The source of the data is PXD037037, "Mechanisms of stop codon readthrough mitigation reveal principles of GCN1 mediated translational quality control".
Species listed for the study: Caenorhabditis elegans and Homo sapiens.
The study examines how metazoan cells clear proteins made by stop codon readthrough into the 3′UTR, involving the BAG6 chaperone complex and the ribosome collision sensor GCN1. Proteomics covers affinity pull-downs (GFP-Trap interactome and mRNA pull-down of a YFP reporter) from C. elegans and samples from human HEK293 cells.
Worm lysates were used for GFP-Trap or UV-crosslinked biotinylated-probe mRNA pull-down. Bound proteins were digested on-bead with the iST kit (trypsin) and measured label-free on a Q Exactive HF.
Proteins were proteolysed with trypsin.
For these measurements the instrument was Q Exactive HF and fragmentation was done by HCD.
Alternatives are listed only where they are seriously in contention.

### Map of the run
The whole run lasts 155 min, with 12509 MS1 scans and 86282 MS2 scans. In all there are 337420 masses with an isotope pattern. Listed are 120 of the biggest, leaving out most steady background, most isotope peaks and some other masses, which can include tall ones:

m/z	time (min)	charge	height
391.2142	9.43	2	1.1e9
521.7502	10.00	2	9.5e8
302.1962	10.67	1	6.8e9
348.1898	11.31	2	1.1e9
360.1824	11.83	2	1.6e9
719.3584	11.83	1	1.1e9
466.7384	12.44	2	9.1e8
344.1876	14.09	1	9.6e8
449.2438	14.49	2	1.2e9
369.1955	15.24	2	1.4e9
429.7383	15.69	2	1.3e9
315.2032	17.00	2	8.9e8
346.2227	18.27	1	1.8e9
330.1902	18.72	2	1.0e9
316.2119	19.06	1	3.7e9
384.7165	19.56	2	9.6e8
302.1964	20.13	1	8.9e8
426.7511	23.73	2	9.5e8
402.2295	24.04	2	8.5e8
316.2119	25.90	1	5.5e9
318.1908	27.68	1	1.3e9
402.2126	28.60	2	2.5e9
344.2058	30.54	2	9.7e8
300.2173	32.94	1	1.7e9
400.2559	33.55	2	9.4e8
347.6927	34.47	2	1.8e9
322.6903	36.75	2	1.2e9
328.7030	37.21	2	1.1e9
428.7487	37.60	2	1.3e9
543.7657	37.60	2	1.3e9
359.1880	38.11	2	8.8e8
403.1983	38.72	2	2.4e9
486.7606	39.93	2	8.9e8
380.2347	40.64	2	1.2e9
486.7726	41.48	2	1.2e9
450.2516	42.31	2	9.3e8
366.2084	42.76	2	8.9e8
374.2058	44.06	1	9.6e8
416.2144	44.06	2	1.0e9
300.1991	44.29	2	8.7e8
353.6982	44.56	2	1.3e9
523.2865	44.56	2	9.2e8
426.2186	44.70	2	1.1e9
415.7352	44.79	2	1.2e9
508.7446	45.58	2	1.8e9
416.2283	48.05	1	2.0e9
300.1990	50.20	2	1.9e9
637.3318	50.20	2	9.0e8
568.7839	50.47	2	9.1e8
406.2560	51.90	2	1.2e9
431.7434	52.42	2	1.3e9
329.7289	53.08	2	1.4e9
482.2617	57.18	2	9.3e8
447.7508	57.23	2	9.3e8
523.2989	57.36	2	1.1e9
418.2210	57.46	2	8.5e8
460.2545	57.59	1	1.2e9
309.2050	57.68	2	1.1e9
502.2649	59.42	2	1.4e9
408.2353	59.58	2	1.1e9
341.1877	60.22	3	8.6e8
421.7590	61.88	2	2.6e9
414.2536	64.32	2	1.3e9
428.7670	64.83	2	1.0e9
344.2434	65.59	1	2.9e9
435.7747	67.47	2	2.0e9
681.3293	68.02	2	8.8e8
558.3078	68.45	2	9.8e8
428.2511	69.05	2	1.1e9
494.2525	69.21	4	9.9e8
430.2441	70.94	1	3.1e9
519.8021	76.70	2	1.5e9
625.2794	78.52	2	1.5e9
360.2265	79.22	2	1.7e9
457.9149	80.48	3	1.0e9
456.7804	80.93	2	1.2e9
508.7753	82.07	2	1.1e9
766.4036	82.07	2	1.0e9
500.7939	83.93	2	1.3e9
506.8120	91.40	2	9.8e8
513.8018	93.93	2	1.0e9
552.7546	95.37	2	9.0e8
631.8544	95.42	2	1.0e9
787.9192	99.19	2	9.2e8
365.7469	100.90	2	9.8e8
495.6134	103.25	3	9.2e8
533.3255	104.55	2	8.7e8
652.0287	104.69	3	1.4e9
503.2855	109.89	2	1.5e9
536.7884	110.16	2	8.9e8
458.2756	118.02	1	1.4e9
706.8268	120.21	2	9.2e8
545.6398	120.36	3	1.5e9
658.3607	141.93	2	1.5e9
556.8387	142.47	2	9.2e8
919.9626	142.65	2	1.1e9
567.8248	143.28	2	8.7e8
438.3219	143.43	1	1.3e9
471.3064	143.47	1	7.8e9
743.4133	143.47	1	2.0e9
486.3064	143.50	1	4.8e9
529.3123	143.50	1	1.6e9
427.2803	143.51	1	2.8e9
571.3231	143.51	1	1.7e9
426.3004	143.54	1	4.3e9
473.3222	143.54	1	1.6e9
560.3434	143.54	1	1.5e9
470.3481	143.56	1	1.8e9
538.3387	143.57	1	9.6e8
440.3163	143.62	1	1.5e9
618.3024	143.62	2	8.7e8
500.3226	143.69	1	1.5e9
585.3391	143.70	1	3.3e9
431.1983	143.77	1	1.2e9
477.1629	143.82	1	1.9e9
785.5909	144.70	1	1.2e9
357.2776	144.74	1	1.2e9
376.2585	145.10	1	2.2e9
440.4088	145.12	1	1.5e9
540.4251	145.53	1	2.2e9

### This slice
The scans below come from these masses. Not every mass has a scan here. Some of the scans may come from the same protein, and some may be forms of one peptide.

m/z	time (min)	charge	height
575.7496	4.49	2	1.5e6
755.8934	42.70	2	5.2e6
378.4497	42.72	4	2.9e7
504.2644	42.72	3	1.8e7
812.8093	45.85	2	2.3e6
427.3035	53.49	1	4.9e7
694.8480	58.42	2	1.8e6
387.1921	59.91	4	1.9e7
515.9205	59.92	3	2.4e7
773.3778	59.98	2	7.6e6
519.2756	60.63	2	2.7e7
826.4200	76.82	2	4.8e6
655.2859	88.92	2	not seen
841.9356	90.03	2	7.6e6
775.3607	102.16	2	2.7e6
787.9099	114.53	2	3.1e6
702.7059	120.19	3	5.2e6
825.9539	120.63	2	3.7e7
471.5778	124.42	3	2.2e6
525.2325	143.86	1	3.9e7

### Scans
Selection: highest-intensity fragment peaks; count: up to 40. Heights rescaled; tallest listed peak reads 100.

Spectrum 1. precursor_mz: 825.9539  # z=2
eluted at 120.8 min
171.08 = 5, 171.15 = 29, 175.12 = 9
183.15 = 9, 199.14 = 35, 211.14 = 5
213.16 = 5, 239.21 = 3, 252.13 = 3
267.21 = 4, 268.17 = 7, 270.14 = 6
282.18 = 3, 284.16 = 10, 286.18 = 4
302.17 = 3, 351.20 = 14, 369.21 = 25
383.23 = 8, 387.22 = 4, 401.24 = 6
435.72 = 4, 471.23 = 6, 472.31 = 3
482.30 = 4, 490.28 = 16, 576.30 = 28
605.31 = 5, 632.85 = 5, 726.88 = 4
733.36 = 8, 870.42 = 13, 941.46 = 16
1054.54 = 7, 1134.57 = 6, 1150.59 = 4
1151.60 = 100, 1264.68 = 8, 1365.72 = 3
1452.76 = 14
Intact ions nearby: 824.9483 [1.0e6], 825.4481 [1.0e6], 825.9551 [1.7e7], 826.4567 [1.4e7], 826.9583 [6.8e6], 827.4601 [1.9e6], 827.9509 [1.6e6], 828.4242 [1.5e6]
Peptide: unidentified

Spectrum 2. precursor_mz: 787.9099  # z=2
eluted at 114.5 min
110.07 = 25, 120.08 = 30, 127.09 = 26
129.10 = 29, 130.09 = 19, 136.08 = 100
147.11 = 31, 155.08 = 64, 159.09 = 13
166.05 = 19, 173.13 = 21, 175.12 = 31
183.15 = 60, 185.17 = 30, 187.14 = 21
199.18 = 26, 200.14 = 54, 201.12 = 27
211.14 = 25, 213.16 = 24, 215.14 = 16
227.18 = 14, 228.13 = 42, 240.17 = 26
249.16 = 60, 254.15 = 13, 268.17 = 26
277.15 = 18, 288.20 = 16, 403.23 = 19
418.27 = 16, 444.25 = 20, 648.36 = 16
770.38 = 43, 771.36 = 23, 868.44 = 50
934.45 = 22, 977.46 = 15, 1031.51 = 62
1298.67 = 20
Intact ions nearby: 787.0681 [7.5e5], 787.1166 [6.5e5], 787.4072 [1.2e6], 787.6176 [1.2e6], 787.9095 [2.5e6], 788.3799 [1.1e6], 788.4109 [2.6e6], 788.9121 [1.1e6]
Peptide: LYGPIYGYTEGTIK
Match confidence: probable, 90%
From: Putative cytochrome P450 CYP13A10 (cyp-13A10, Q09653)
Fragment ions:
110.07 = 25 = unknown, 120.08 = 30 = unknown, 127.09 = 26 = unknown
129.10 = 29 = y1-H2O, 130.09 = 19 = y1-NH3, 136.08 = 100 = imm(Y)
147.11 = 31 = y1, 155.08 = 64 = unknown, 159.09 = 13 = unknown
166.05 = 19 = unknown, 173.13 = 21 = unknown, 175.12 = 31 = unknown
183.15 = 60 = unknown, 185.17 = 30 = unknown, 187.14 = 21 = unknown
199.18 = 26 = unknown, 200.14 = 54 = unknown, 201.12 = 27 = unknown
211.14 = 25 = unknown, 213.16 = 24 = unknown, 215.14 = 16 = unknown
227.18 = 14 = unknown, 228.13 = 42 = unknown, 240.17 = 26 = unknown
249.16 = 60 = a2, 254.15 = 13 = unknown, 268.17 = 26 = internal-GPI
277.15 = 18 = b2, 288.20 = 16 = unknown, 403.23 = 19 = unknown
418.27 = 16 = y4, 444.25 = 20 = unknown, 648.36 = 16 = y6
770.38 = 43 = unknown, 771.36 = 23 = unknown, 868.44 = 50 = y8
934.45 = 22 = unknown, 977.46 = 15 = unknown, 1031.51 = 62 = y9
1298.67 = 20 = y12

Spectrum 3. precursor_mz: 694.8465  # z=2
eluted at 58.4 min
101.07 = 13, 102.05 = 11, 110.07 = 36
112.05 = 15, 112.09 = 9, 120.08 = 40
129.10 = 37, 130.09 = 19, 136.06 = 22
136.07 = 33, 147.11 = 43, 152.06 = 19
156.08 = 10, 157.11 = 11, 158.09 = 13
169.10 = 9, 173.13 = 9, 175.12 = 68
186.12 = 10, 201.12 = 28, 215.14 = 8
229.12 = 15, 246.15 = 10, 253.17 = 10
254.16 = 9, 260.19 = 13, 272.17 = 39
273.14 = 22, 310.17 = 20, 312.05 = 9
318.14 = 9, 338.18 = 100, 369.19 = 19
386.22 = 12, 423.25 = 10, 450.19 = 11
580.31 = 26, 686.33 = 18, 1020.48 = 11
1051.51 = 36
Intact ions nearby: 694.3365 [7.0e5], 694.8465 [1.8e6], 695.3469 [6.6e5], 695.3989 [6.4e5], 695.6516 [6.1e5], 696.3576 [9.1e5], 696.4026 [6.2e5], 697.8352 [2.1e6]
Peptide: RPDVIPEEDYR
Match confidence: probable, 90%
From: Zinc transporter ZIP11 (zipt-11, P91354)
Fragment ions:
101.07 = 13 = unknown, 102.05 = 11 = imm(E), 110.07 = 36 = unknown
112.05 = 15 = unknown, 112.09 = 9 = imm(R-NH3), 120.08 = 40 = unknown
129.10 = 37 = unknown, 130.09 = 19 = unknown, 136.06 = 22 = unknown
136.07 = 33 = imm(Y), 147.11 = 43 = unknown, 152.06 = 19 = unknown
156.08 = 10 = unknown, 157.11 = 11 = y1-H2O, 158.09 = 13 = y1-NH3
169.10 = 9 = unknown, 173.13 = 9 = unknown, 175.12 = 68 = y1
186.12 = 10 = unknown, 201.12 = 28 = unknown, 215.14 = 8 = unknown
229.12 = 15 = unknown, 246.15 = 10 = unknown, 253.17 = 10 = unknown
254.16 = 9 = unknown, 260.19 = 13 = unknown, 272.17 = 39 = unknown
273.14 = 22 = unknown, 310.17 = 20 = unknown, 312.05 = 9 = unknown
318.14 = 9 = unknown, 338.18 = 100 = y2, 369.19 = 19 = b3
386.22 = 12 = unknown, 423.25 = 10 = unknown, 450.19 = 11 = unknown
580.31 = 26 = unknown, 686.33 = 18 = prec-NH3^2+, 1020.48 = 11 = unknown
1051.51 = 36 = b9

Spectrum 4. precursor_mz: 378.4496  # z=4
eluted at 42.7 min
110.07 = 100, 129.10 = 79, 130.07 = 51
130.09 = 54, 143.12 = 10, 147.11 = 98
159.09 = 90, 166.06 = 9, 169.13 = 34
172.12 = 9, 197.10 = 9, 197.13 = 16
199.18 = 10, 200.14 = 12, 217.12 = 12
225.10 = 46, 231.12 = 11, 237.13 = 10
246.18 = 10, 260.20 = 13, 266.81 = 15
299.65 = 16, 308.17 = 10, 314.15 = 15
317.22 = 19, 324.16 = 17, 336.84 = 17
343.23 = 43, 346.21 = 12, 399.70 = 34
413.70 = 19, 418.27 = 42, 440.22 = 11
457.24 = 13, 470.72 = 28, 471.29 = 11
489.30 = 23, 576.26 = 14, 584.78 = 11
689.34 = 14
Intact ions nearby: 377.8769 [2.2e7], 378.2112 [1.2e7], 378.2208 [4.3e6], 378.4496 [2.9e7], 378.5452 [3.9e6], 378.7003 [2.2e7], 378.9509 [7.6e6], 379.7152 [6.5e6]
Peptide: SHVHDLHNLDPVK
Match confidence: confident, 99%
From: Endoplasmic reticulum-Golgi intermediate compartment protein 3 (ergi-3, Q93878)
Fragment ions:
110.07 = 100 = imm(H), 129.10 = 79 = y1-H2O, 130.07 = 51 = unknown
130.09 = 54 = y1-NH3, 143.12 = 10 = unknown, 147.11 = 98 = y1
159.09 = 90 = unknown, 166.06 = 9 = unknown, 169.13 = 34 = internal-PV-CO
172.12 = 9 = y3^2+, 197.10 = 9 = a2, 197.13 = 16 = internal-PV
199.18 = 10 = unknown, 200.14 = 12 = unknown, 217.12 = 12 = unknown
225.10 = 46 = b2, 231.12 = 11 = b4^2+, 237.13 = 10 = internal-HV
246.18 = 10 = y2, 260.20 = 13 = unknown, 266.81 = 15 = unknown
299.65 = 16 = unknown, 308.17 = 10 = unknown, 314.15 = 15 = b8^3+
317.22 = 19 = unknown, 324.16 = 17 = b3, 336.84 = 17 = unknown
343.23 = 43 = y3, 346.21 = 12 = unknown, 399.70 = 34 = unknown
413.70 = 19 = b7^2+, 418.27 = 42 = unknown, 440.22 = 11 = internal-NLDP
457.24 = 13 = unknown, 470.72 = 28 = b8^2+, 471.29 = 11 = unknown
489.30 = 23 = unknown, 576.26 = 14 = unknown, 584.78 = 11 = b10^2+
689.34 = 14 = b6

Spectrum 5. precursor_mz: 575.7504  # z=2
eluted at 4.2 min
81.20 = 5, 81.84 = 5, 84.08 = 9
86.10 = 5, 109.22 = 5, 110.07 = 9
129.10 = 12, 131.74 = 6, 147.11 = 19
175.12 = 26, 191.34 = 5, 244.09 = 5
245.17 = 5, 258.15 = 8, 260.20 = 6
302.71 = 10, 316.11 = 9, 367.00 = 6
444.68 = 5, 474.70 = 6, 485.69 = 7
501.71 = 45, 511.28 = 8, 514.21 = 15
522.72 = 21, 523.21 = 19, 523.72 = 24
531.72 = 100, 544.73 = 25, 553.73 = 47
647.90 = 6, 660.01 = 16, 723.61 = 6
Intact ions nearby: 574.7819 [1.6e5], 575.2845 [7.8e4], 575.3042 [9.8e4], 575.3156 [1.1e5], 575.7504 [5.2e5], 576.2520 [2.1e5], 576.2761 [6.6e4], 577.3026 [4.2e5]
Peptide: not identified

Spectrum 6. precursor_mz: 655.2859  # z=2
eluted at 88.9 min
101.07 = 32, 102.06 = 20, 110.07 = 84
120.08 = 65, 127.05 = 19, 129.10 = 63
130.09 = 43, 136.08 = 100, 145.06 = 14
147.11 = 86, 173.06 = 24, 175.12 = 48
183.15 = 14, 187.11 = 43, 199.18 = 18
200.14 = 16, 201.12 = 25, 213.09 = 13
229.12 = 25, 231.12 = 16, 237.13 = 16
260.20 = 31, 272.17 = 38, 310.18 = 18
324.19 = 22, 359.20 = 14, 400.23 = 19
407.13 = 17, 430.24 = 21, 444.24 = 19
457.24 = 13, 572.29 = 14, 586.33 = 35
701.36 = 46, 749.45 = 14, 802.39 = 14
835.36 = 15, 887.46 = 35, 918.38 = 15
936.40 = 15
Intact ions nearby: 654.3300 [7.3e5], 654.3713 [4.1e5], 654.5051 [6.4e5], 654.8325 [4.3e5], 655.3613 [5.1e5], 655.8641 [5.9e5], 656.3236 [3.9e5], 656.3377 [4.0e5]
Peptide: GDDDTTTFFYK
Match confidence: probable, 90%
From: Peptidase M1 leukotriene A4 hydrolase/aminopeptidase C-terminal domain-containing protein (ltah-1.2, O44183)
Fragment ions:
101.07 = 32 = unknown, 102.06 = 20 = unknown, 110.07 = 84 = unknown
120.08 = 65 = imm(F), 127.05 = 19 = unknown, 129.10 = 63 = y1-H2O
130.09 = 43 = y1-NH3, 136.08 = 100 = imm(Y), 145.06 = 14 = a2
147.11 = 86 = y1, 173.06 = 24 = b2, 175.12 = 48 = unknown
183.15 = 14 = unknown, 187.11 = 43 = unknown, 199.18 = 18 = unknown
200.14 = 16 = unknown, 201.12 = 25 = unknown, 213.09 = 13 = unknown
229.12 = 25 = unknown, 231.12 = 16 = unknown, 237.13 = 16 = unknown
260.20 = 31 = unknown, 272.17 = 38 = unknown, 310.18 = 18 = y2
324.19 = 22 = unknown, 359.20 = 14 = unknown, 400.23 = 19 = unknown
407.13 = 17 = unknown, 430.24 = 21 = unknown, 444.24 = 19 = unknown
457.24 = 13 = y3, 572.29 = 14 = unknown, 586.33 = 35 = unknown
701.36 = 46 = unknown, 749.45 = 14 = unknown, 802.39 = 14 = unknown
835.36 = 15 = unknown, 887.46 = 35 = unknown, 918.38 = 15 = unknown
936.40 = 15 = unknown

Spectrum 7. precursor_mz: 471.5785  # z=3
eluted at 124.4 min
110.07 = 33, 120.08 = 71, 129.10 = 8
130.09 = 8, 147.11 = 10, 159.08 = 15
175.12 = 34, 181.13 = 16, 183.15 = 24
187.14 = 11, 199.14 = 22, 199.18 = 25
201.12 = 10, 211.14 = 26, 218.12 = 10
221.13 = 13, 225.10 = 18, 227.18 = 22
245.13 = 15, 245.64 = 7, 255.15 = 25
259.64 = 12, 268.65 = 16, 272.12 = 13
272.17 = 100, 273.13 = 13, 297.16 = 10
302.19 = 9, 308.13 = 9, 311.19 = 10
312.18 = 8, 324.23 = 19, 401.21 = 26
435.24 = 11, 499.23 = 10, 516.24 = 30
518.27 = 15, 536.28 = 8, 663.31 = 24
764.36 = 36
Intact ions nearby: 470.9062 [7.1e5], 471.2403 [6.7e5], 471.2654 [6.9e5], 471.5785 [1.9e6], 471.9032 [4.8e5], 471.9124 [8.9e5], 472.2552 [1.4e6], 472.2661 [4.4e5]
Peptide: VSLDM(ox)TTLTIM(ox)R
Match confidence: probable, 90%
From: Probable 26S proteasome regulatory subunit 10B (rpt-4, O17071)
Fragment ions:
110.07 = 33 = unknown, 120.08 = 71 = unknown, 129.10 = 8 = unknown
130.09 = 8 = unknown, 147.11 = 10 = unknown, 159.08 = 15 = unknown
175.12 = 34 = y1, 181.13 = 16 = unknown, 183.15 = 24 = unknown
187.14 = 11 = unknown, 199.14 = 22 = unknown, 199.18 = 25 = unknown
201.12 = 10 = unknown, 211.14 = 26 = unknown, 218.12 = 10 = y3^2+
221.13 = 13 = unknown, 225.10 = 18 = unknown, 227.18 = 22 = unknown
245.13 = 15 = unknown, 245.64 = 7 = unknown, 255.15 = 25 = unknown
259.64 = 12 = y4-H2O^2+, 268.65 = 16 = y4^2+, 272.12 = 13 = unknown
272.17 = 100 = unknown, 273.13 = 13 = unknown, 297.16 = 10 = unknown
302.19 = 9 = unknown, 308.13 = 9 = unknown, 311.19 = 10 = unknown
312.18 = 8 = unknown, 324.23 = 19 = unknown, 401.21 = 26 = unknown
435.24 = 11 = y3, 499.23 = 10 = unknown, 516.24 = 30 = unknown
518.27 = 15 = y4-H2O, 536.28 = 8 = y4, 663.31 = 24 = unknown
764.36 = 36 = b7

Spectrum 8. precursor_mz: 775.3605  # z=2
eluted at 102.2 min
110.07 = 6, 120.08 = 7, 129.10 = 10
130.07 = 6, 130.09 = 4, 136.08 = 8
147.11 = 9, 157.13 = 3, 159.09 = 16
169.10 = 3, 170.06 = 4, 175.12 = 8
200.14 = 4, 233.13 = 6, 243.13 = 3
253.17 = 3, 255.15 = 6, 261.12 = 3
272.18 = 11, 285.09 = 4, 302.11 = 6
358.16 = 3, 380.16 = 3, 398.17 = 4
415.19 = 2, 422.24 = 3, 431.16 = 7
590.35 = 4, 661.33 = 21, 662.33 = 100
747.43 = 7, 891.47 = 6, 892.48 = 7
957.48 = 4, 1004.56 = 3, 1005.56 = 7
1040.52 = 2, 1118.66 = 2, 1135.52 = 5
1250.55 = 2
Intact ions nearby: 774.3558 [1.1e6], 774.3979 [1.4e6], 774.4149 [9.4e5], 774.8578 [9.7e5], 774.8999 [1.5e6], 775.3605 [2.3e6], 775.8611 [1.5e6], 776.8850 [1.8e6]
Peptide: WLDPNC(cam)DQVFQK
Match confidence: probable, 90%
From: Putative cytochrome P450 CYP13A10 (cyp-13A10, Q09653)
Fragment ions:
110.07 = 6 = unknown, 120.08 = 7 = imm(F), 129.10 = 10 = y1-H2O
130.07 = 6 = unknown, 130.09 = 4 = y1-NH3, 136.08 = 8 = unknown
147.11 = 9 = y1, 157.13 = 3 = unknown, 159.09 = 16 = imm(W)
169.10 = 3 = unknown, 170.06 = 4 = unknown, 175.12 = 8 = unknown
200.14 = 4 = unknown, 233.13 = 6 = unknown, 243.13 = 3 = unknown
253.17 = 3 = unknown, 255.15 = 6 = unknown, 261.12 = 3 = unknown
272.18 = 11 = a2, 285.09 = 4 = unknown, 302.11 = 6 = unknown
358.16 = 3 = unknown, 380.16 = 3 = unknown, 398.17 = 4 = unknown
415.19 = 2 = b3, 422.24 = 3 = y3, 431.16 = 7 = unknown
590.35 = 4 = unknown, 661.33 = 21 = unknown, 662.33 = 100 = unknown
747.43 = 7 = unknown, 891.47 = 6 = unknown, 892.48 = 7 = unknown
957.48 = 4 = unknown, 1004.56 = 3 = unknown, 1005.56 = 7 = unknown
1040.52 = 2 = unknown, 1118.66 = 2 = unknown, 1135.52 = 5 = y9
1250.55 = 2 = y10

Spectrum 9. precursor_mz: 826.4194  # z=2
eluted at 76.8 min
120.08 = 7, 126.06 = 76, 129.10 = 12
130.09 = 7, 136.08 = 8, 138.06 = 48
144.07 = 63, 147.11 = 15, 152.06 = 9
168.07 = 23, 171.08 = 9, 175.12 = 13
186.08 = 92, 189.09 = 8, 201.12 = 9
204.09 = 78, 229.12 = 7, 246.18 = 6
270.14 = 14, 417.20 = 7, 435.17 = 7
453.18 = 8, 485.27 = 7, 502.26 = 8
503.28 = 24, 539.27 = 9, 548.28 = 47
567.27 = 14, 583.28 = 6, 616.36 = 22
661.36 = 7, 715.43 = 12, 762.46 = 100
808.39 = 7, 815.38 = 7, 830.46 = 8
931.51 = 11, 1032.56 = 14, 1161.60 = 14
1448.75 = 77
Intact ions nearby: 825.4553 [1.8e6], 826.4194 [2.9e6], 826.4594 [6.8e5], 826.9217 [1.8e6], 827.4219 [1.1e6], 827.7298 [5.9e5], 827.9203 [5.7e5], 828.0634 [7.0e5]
Peptide: TSVETTDVIQEVK with O-linked sugar of composition HexNAc1 (+203.079 Da) (unlocalised)
Match confidence: probable, 90%
From: Endoplasmic reticulum-Golgi intermediate compartment protein 3 (ergi-3, Q93878)
Fragment ions:
120.08 = 7 = unknown, 126.06 = 76 = unknown, 129.10 = 12 = y1-H2O
130.09 = 7 = y1-NH3, 136.08 = 8 = unknown, 138.06 = 48 = oxonium HexNAc fragment
144.07 = 63 = oxonium HexNAc fragment, 147.11 = 15 = y1, 152.06 = 9 = unknown
168.07 = 23 = oxonium HexNAc-2H2O, 171.08 = 9 = b2-H2O, 175.12 = 13 = unknown
186.08 = 92 = oxonium HexNAc-H2O, 189.09 = 8 = b2, 201.12 = 9 = internal-VE-CO
204.09 = 78 = oxonium HexNAc, 229.12 = 7 = internal-VE, 246.18 = 6 = y2
270.14 = 14 = b3-H2O, 417.20 = 7 = b4, 435.17 = 7 = unknown
453.18 = 8 = unknown, 485.27 = 7 = y4-H2O, 502.26 = 8 = unknown
503.28 = 24 = y4, 539.27 = 9 = unknown, 548.28 = 47 = unknown
567.27 = 14 = unknown, 583.28 = 6 = unknown, 616.36 = 22 = y5
661.36 = 7 = unknown, 715.43 = 12 = y6, 762.46 = 100 = unknown
808.39 = 7 = unknown, 815.38 = 7 = b8-H2O, 830.46 = 8 = y7
931.51 = 11 = y8, 1032.56 = 14 = y9, 1161.60 = 14 = y10
1448.75 = 77 = Y0

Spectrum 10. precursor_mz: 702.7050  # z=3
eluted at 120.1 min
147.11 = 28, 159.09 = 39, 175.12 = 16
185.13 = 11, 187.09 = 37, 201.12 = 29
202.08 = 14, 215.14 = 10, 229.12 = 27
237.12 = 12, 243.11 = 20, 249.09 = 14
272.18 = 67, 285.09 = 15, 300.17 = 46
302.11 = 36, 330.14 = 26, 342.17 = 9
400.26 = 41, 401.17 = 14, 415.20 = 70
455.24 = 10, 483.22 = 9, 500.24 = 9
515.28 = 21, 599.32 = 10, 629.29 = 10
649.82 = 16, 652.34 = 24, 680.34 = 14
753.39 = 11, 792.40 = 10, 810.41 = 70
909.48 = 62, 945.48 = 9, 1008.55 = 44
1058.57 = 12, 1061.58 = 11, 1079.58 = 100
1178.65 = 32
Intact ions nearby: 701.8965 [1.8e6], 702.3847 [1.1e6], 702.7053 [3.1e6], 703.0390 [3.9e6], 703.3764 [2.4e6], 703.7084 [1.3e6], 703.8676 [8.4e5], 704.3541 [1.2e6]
Peptide: LWDLASNQVAVVGTHDGPVK
Match confidence: confident, 99%
From: mRNA export factor rae-1 (rae-1, Q93454)
Fragment ions:
147.11 = 28 = y1, 159.09 = 39 = imm(W), 175.12 = 16 = unknown
185.13 = 11 = internal-LA, 187.09 = 37 = unknown, 201.12 = 29 = internal-DL-CO
202.08 = 14 = internal-SN, 215.14 = 10 = unknown, 229.12 = 27 = internal-DL
237.12 = 12 = unknown, 243.11 = 20 = internal-NQ, 249.09 = 14 = unknown
272.18 = 67 = a2, 285.09 = 15 = unknown, 300.17 = 46 = b2
302.11 = 36 = internal-WD, 330.14 = 26 = internal-SNQ, 342.17 = 9 = unknown
400.26 = 41 = y4, 401.17 = 14 = unknown, 415.20 = 70 = b3
455.24 = 10 = unknown, 483.22 = 9 = unknown, 500.24 = 9 = unknown
515.28 = 21 = y5, 599.32 = 10 = b5, 629.29 = 10 = unknown
649.82 = 16 = unknown, 652.34 = 24 = y6, 680.34 = 14 = unknown
753.39 = 11 = y7, 792.40 = 10 = y8-H2O, 810.41 = 70 = y8
909.48 = 62 = y9, 945.48 = 9 = unknown, 1008.55 = 44 = y10
1058.57 = 12 = unknown, 1061.58 = 11 = y11-H2O, 1079.58 = 100 = y11
1178.65 = 32 = y12

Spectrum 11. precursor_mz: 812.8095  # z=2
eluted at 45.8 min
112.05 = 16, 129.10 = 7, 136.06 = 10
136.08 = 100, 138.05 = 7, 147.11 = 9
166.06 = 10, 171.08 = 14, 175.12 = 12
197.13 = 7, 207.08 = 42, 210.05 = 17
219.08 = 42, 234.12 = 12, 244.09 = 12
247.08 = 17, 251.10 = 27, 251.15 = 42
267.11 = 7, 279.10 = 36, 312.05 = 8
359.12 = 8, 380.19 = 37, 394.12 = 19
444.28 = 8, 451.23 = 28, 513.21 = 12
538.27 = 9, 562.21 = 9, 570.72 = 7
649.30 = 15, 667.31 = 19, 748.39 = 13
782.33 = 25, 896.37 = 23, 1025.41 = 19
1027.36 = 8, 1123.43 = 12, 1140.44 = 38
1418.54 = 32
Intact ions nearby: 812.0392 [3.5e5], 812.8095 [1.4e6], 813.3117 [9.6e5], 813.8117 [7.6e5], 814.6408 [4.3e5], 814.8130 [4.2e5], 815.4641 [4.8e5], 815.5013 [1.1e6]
Peptide: IHEASEDNEDYDMG
Match confidence: confident, 99%
From: Serine/threonine-protein kinase akt-1 (akt-1, Q17941)
Fragment ions:
112.05 = 16 = unknown, 129.10 = 7 = unknown, 136.06 = 10 = unknown
136.08 = 100 = imm(Y), 138.05 = 7 = unknown, 147.11 = 9 = unknown
166.06 = 10 = unknown, 171.08 = 14 = unknown, 175.12 = 12 = unknown
197.13 = 7 = unknown, 207.08 = 42 = y2, 210.05 = 17 = unknown
219.08 = 42 = internal-DM-CO, 234.12 = 12 = unknown, 244.09 = 12 = internal-NE
247.08 = 17 = internal-DM, 251.10 = 27 = internal-DY-CO, 251.15 = 42 = b2
267.11 = 7 = internal-HE, 279.10 = 36 = internal-DY, 312.05 = 8 = unknown
359.12 = 8 = internal-EDN, 380.19 = 37 = b3, 394.12 = 19 = internal-DYD
444.28 = 8 = unknown, 451.23 = 28 = b4, 513.21 = 12 = b9^2+
538.27 = 9 = b5, 562.21 = 9 = b10-NH3^2+, 570.72 = 7 = b10^2+
649.30 = 15 = b6-H2O, 667.31 = 19 = b6, 748.39 = 13 = unknown
782.33 = 25 = b7, 896.37 = 23 = b8, 1025.41 = 19 = b9
1027.36 = 8 = unknown, 1123.43 = 12 = b10-NH3, 1140.44 = 38 = b10
1418.54 = 32 = b12

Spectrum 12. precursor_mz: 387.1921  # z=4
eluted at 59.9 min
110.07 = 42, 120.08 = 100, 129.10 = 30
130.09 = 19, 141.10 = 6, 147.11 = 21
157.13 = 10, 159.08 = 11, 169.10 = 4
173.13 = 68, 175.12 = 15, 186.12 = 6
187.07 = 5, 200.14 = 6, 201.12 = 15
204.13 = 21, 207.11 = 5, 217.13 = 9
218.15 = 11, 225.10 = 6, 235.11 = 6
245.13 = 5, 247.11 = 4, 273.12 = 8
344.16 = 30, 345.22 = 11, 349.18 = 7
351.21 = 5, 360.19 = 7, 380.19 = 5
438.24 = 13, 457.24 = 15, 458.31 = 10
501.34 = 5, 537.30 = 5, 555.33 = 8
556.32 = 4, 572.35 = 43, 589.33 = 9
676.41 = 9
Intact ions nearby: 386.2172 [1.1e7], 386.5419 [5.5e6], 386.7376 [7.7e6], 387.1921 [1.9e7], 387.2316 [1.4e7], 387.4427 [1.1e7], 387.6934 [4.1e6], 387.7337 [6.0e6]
Peptide: FDASHTVNHVSFGK
Match confidence: probable, 90%
From: Endoplasmic reticulum-Golgi intermediate compartment protein 3 (ergi-3, Q93878)
Fragment ions:
110.07 = 42 = imm(H), 120.08 = 100 = imm(F), 129.10 = 30 = y1-H2O
130.09 = 19 = y1-NH3, 141.10 = 6 = unknown, 147.11 = 21 = y1
157.13 = 10 = unknown, 159.08 = 11 = unknown, 169.10 = 4 = unknown
173.13 = 68 = unknown, 175.12 = 15 = unknown, 186.12 = 6 = y2-H2O
187.07 = 5 = unknown, 200.14 = 6 = unknown, 201.12 = 15 = unknown
204.13 = 21 = y2, 207.11 = 5 = unknown, 217.13 = 9 = unknown
218.15 = 11 = unknown, 225.10 = 6 = unknown, 235.11 = 6 = a2
245.13 = 5 = unknown, 247.11 = 4 = unknown, 273.12 = 8 = unknown
344.16 = 30 = unknown, 345.22 = 11 = unknown, 349.18 = 7 = unknown
351.21 = 5 = y3, 360.19 = 7 = unknown, 380.19 = 5 = unknown
438.24 = 13 = y4, 457.24 = 15 = unknown, 458.31 = 10 = unknown
501.34 = 5 = unknown, 537.30 = 5 = y5, 555.33 = 8 = unknown
556.32 = 4 = unknown, 572.35 = 43 = unknown, 589.33 = 9 = unknown
676.41 = 9 = unknown

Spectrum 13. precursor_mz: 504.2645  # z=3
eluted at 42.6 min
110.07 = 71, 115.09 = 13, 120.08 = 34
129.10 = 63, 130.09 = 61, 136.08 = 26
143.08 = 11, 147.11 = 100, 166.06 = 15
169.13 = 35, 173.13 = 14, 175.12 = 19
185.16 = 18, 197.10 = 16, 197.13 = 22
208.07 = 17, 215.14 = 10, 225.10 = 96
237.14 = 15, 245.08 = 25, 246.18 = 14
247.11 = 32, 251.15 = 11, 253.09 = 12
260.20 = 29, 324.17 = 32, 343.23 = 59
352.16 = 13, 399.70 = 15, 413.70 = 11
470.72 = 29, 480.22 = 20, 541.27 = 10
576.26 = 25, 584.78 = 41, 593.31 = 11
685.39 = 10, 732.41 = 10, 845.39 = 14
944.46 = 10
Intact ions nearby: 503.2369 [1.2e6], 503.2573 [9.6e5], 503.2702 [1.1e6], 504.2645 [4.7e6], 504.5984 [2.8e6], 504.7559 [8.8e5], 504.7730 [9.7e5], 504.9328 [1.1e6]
The same neutral mass as scan 4, at another charge and at about the same time. Shared peaks include that scan's b2, b3, b7^2+, b8^2+, b10^2+, y1, y2 and y3.
Peptide: SHVHDLHNLDPVK
Match confidence: confident, 99%
From: Endoplasmic reticulum-Golgi intermediate compartment protein 3 (ergi-3, Q93878)
Fragment ions:
110.07 = 71 = imm(H), 115.09 = 13 = unknown, 120.08 = 34 = unknown
129.10 = 63 = y1-H2O, 130.09 = 61 = y1-NH3, 136.08 = 26 = unknown
143.08 = 11 = unknown, 147.11 = 100 = y1, 166.06 = 15 = unknown
169.13 = 35 = internal-PV-CO, 173.13 = 14 = unknown, 175.12 = 19 = unknown
185.16 = 18 = unknown, 197.10 = 16 = a2, 197.13 = 22 = internal-PV
208.07 = 17 = unknown, 215.14 = 10 = unknown, 225.10 = 96 = b2
237.14 = 15 = internal-HV, 245.08 = 25 = unknown, 246.18 = 14 = y2
247.11 = 32 = unknown, 251.15 = 11 = internal-LH, 253.09 = 12 = internal-HD
260.20 = 29 = unknown, 324.17 = 32 = b3, 343.23 = 59 = y3
352.16 = 13 = internal-VHD, 399.70 = 15 = unknown, 413.70 = 11 = b7^2+
470.72 = 29 = b8^2+, 480.22 = 20 = internal-DLHN, 541.27 = 10 = unknown
576.26 = 25 = b5, 584.78 = 41 = b10^2+, 593.31 = 11 = unknown
685.39 = 10 = y6, 732.41 = 10 = unknown, 845.39 = 14 = unknown
944.46 = 10 = unknown

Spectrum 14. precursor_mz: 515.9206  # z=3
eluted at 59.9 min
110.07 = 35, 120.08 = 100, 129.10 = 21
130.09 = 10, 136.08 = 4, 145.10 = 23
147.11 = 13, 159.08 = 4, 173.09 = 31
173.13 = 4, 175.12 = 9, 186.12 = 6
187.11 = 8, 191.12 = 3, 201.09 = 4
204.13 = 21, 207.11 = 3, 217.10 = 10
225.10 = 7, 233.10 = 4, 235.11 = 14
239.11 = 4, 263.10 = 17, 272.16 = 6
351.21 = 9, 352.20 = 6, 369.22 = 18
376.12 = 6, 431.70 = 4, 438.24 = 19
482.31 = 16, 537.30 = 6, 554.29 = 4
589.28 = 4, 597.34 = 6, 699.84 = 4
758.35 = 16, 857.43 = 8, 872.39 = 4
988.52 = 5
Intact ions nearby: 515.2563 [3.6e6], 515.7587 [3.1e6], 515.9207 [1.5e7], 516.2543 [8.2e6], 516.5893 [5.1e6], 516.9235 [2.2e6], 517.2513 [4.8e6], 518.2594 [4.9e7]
The same neutral mass as scan 12, at another charge and at about the same time. The peaks in common include that scan's y1, y2, y3, y4 and y5.
Peptide: FDASHTVNHVSFGK
Match confidence: confident, 99%
From: Endoplasmic reticulum-Golgi intermediate compartment protein 3 (ergi-3, Q93878)
Fragment ions:
110.07 = 35 = imm(H), 120.08 = 100 = imm(F), 129.10 = 21 = y1-H2O
130.09 = 10 = y1-NH3, 136.08 = 4 = unknown, 145.10 = 23 = unknown
147.11 = 13 = y1, 159.08 = 4 = internal-AS, 173.09 = 31 = unknown
173.13 = 4 = unknown, 175.12 = 9 = unknown, 186.12 = 6 = y2-H2O
187.11 = 8 = y2-NH3, 191.12 = 3 = unknown, 201.09 = 4 = unknown
204.13 = 21 = y2, 207.11 = 3 = unknown, 217.10 = 10 = unknown
225.10 = 7 = internal-SH, 233.10 = 4 = unknown, 235.11 = 14 = a2
239.11 = 4 = internal-HT, 263.10 = 17 = b2, 272.16 = 6 = unknown
351.21 = 9 = y3, 352.20 = 6 = unknown, 369.22 = 18 = unknown
376.12 = 6 = unknown, 431.70 = 4 = unknown, 438.24 = 19 = y4
482.31 = 16 = unknown, 537.30 = 6 = y5, 554.29 = 4 = y10-H2O^2+
589.28 = 4 = unknown, 597.34 = 6 = unknown, 699.84 = 4 = y13^2+
758.35 = 16 = b7, 857.43 = 8 = unknown, 872.39 = 4 = b8
988.52 = 5 = y9

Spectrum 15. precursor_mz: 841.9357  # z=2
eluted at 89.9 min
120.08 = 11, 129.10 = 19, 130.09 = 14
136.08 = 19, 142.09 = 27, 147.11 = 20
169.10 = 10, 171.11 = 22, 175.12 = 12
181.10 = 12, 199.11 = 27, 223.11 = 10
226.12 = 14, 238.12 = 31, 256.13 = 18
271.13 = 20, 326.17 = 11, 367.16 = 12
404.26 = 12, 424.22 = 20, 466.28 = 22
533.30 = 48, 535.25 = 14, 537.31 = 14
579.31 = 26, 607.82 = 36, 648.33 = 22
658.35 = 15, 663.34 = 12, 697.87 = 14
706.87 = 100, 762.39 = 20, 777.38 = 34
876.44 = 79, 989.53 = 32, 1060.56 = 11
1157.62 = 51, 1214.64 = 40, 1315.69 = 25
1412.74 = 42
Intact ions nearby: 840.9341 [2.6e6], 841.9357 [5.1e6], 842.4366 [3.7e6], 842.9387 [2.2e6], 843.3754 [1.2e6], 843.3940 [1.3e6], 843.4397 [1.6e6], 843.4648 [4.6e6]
Peptide: (ac)-VEPTGPAIVEDERTK
Match confidence: confident, 99%
From: Probable 26S proteasome regulatory subunit 10B (rpt-4, O17071)
Fragment ions:
120.08 = 11 = unknown, 129.10 = 19 = y1-H2O, 130.09 = 14 = y1-NH3
136.08 = 19 = unknown, 142.09 = 27 = b1, 147.11 = 20 = y1
169.10 = 10 = internal-PA, 171.11 = 22 = internal-PT-CO, 175.12 = 12 = unknown
181.10 = 12 = internal-PT-H2O, 199.11 = 27 = internal-PT, 223.11 = 10 = unknown
226.12 = 14 = internal-GPA, 238.12 = 31 = internal-PTG-H2O, 256.13 = 18 = internal-PTG
271.13 = 20 = b2, 326.17 = 11 = unknown, 367.16 = 12 = unknown
404.26 = 12 = y3, 424.22 = 20 = internal-PTGPA, 466.28 = 22 = unknown
533.30 = 48 = y4, 535.25 = 14 = unknown, 537.31 = 14 = internal-PTGPAI
579.31 = 26 = y10^2+, 607.82 = 36 = y11^2+, 648.33 = 22 = y5
658.35 = 15 = y12^2+, 663.34 = 12 = unknown, 697.87 = 14 = y13-H2O^2+
706.87 = 100 = y13^2+, 762.39 = 20 = y14-H2O^2+, 777.38 = 34 = y6
876.44 = 79 = y7, 989.53 = 32 = y8, 1060.56 = 11 = y9
1157.62 = 51 = y10, 1214.64 = 40 = y11, 1315.69 = 25 = y12
1412.74 = 42 = y13

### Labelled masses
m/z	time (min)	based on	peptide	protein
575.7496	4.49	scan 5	not assigned	-
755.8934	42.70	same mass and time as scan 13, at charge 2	SHVHDLHNLDPVK	ergi-3
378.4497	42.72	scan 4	SHVHDLHNLDPVK	ergi-3
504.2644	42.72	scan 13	SHVHDLHNLDPVK	ergi-3
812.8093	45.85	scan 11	IHEASEDNEDYDMG	akt-1
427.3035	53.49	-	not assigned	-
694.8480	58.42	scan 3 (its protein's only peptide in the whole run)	RPDVIPEEDYR	zipt-11 (rests on one peptide)
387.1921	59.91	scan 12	FDASHTVNHVSFGK	ergi-3
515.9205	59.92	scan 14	FDASHTVNHVSFGK	ergi-3
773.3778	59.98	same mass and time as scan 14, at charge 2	FDASHTVNHVSFGK	ergi-3
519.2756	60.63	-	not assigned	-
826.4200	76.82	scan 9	TSVETTDVIQEVK with O-linked sugar of composition HexNAc1 (+203.079 Da) (unlocalised)	ergi-3
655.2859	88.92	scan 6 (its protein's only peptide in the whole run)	GDDDTTTFFYK	ltah-1.2 (rests on one peptide)
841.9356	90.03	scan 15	(ac)-VEPTGPAIVEDERTK	rpt-4
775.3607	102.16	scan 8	WLDPNC(cam)DQVFQK	cyp-13A10
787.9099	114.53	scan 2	LYGPIYGYTEGTIK	cyp-13A10
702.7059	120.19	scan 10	LWDLASNQVAVVGTHDGPVK	rae-1
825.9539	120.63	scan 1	not assigned	-
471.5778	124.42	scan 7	VSLDM(ox)TTLTIM(ox)R	rpt-4
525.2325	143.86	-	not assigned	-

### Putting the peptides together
- Scans 2 and 8: 2 peptides of Putative cytochrome P450 CYP13A10 (cyp-13A10, Q09653). These scans cover residues 63-76 and 441-452 of its 519 residues.
- Scans 4, 9, 12, 13 and 14: 3 peptides of Endoplasmic reticulum-Golgi intermediate compartment protein 3 (ergi-3, Q93878). These scans cover residues 130-142 and 226-252 of its 380 residues.
- Scans 7 and 15: 2 peptides of Probable 26S proteasome regulatory subunit 10B (rpt-4, O17071). These scans cover residues 10-24 and 115-126 of its 406 residues.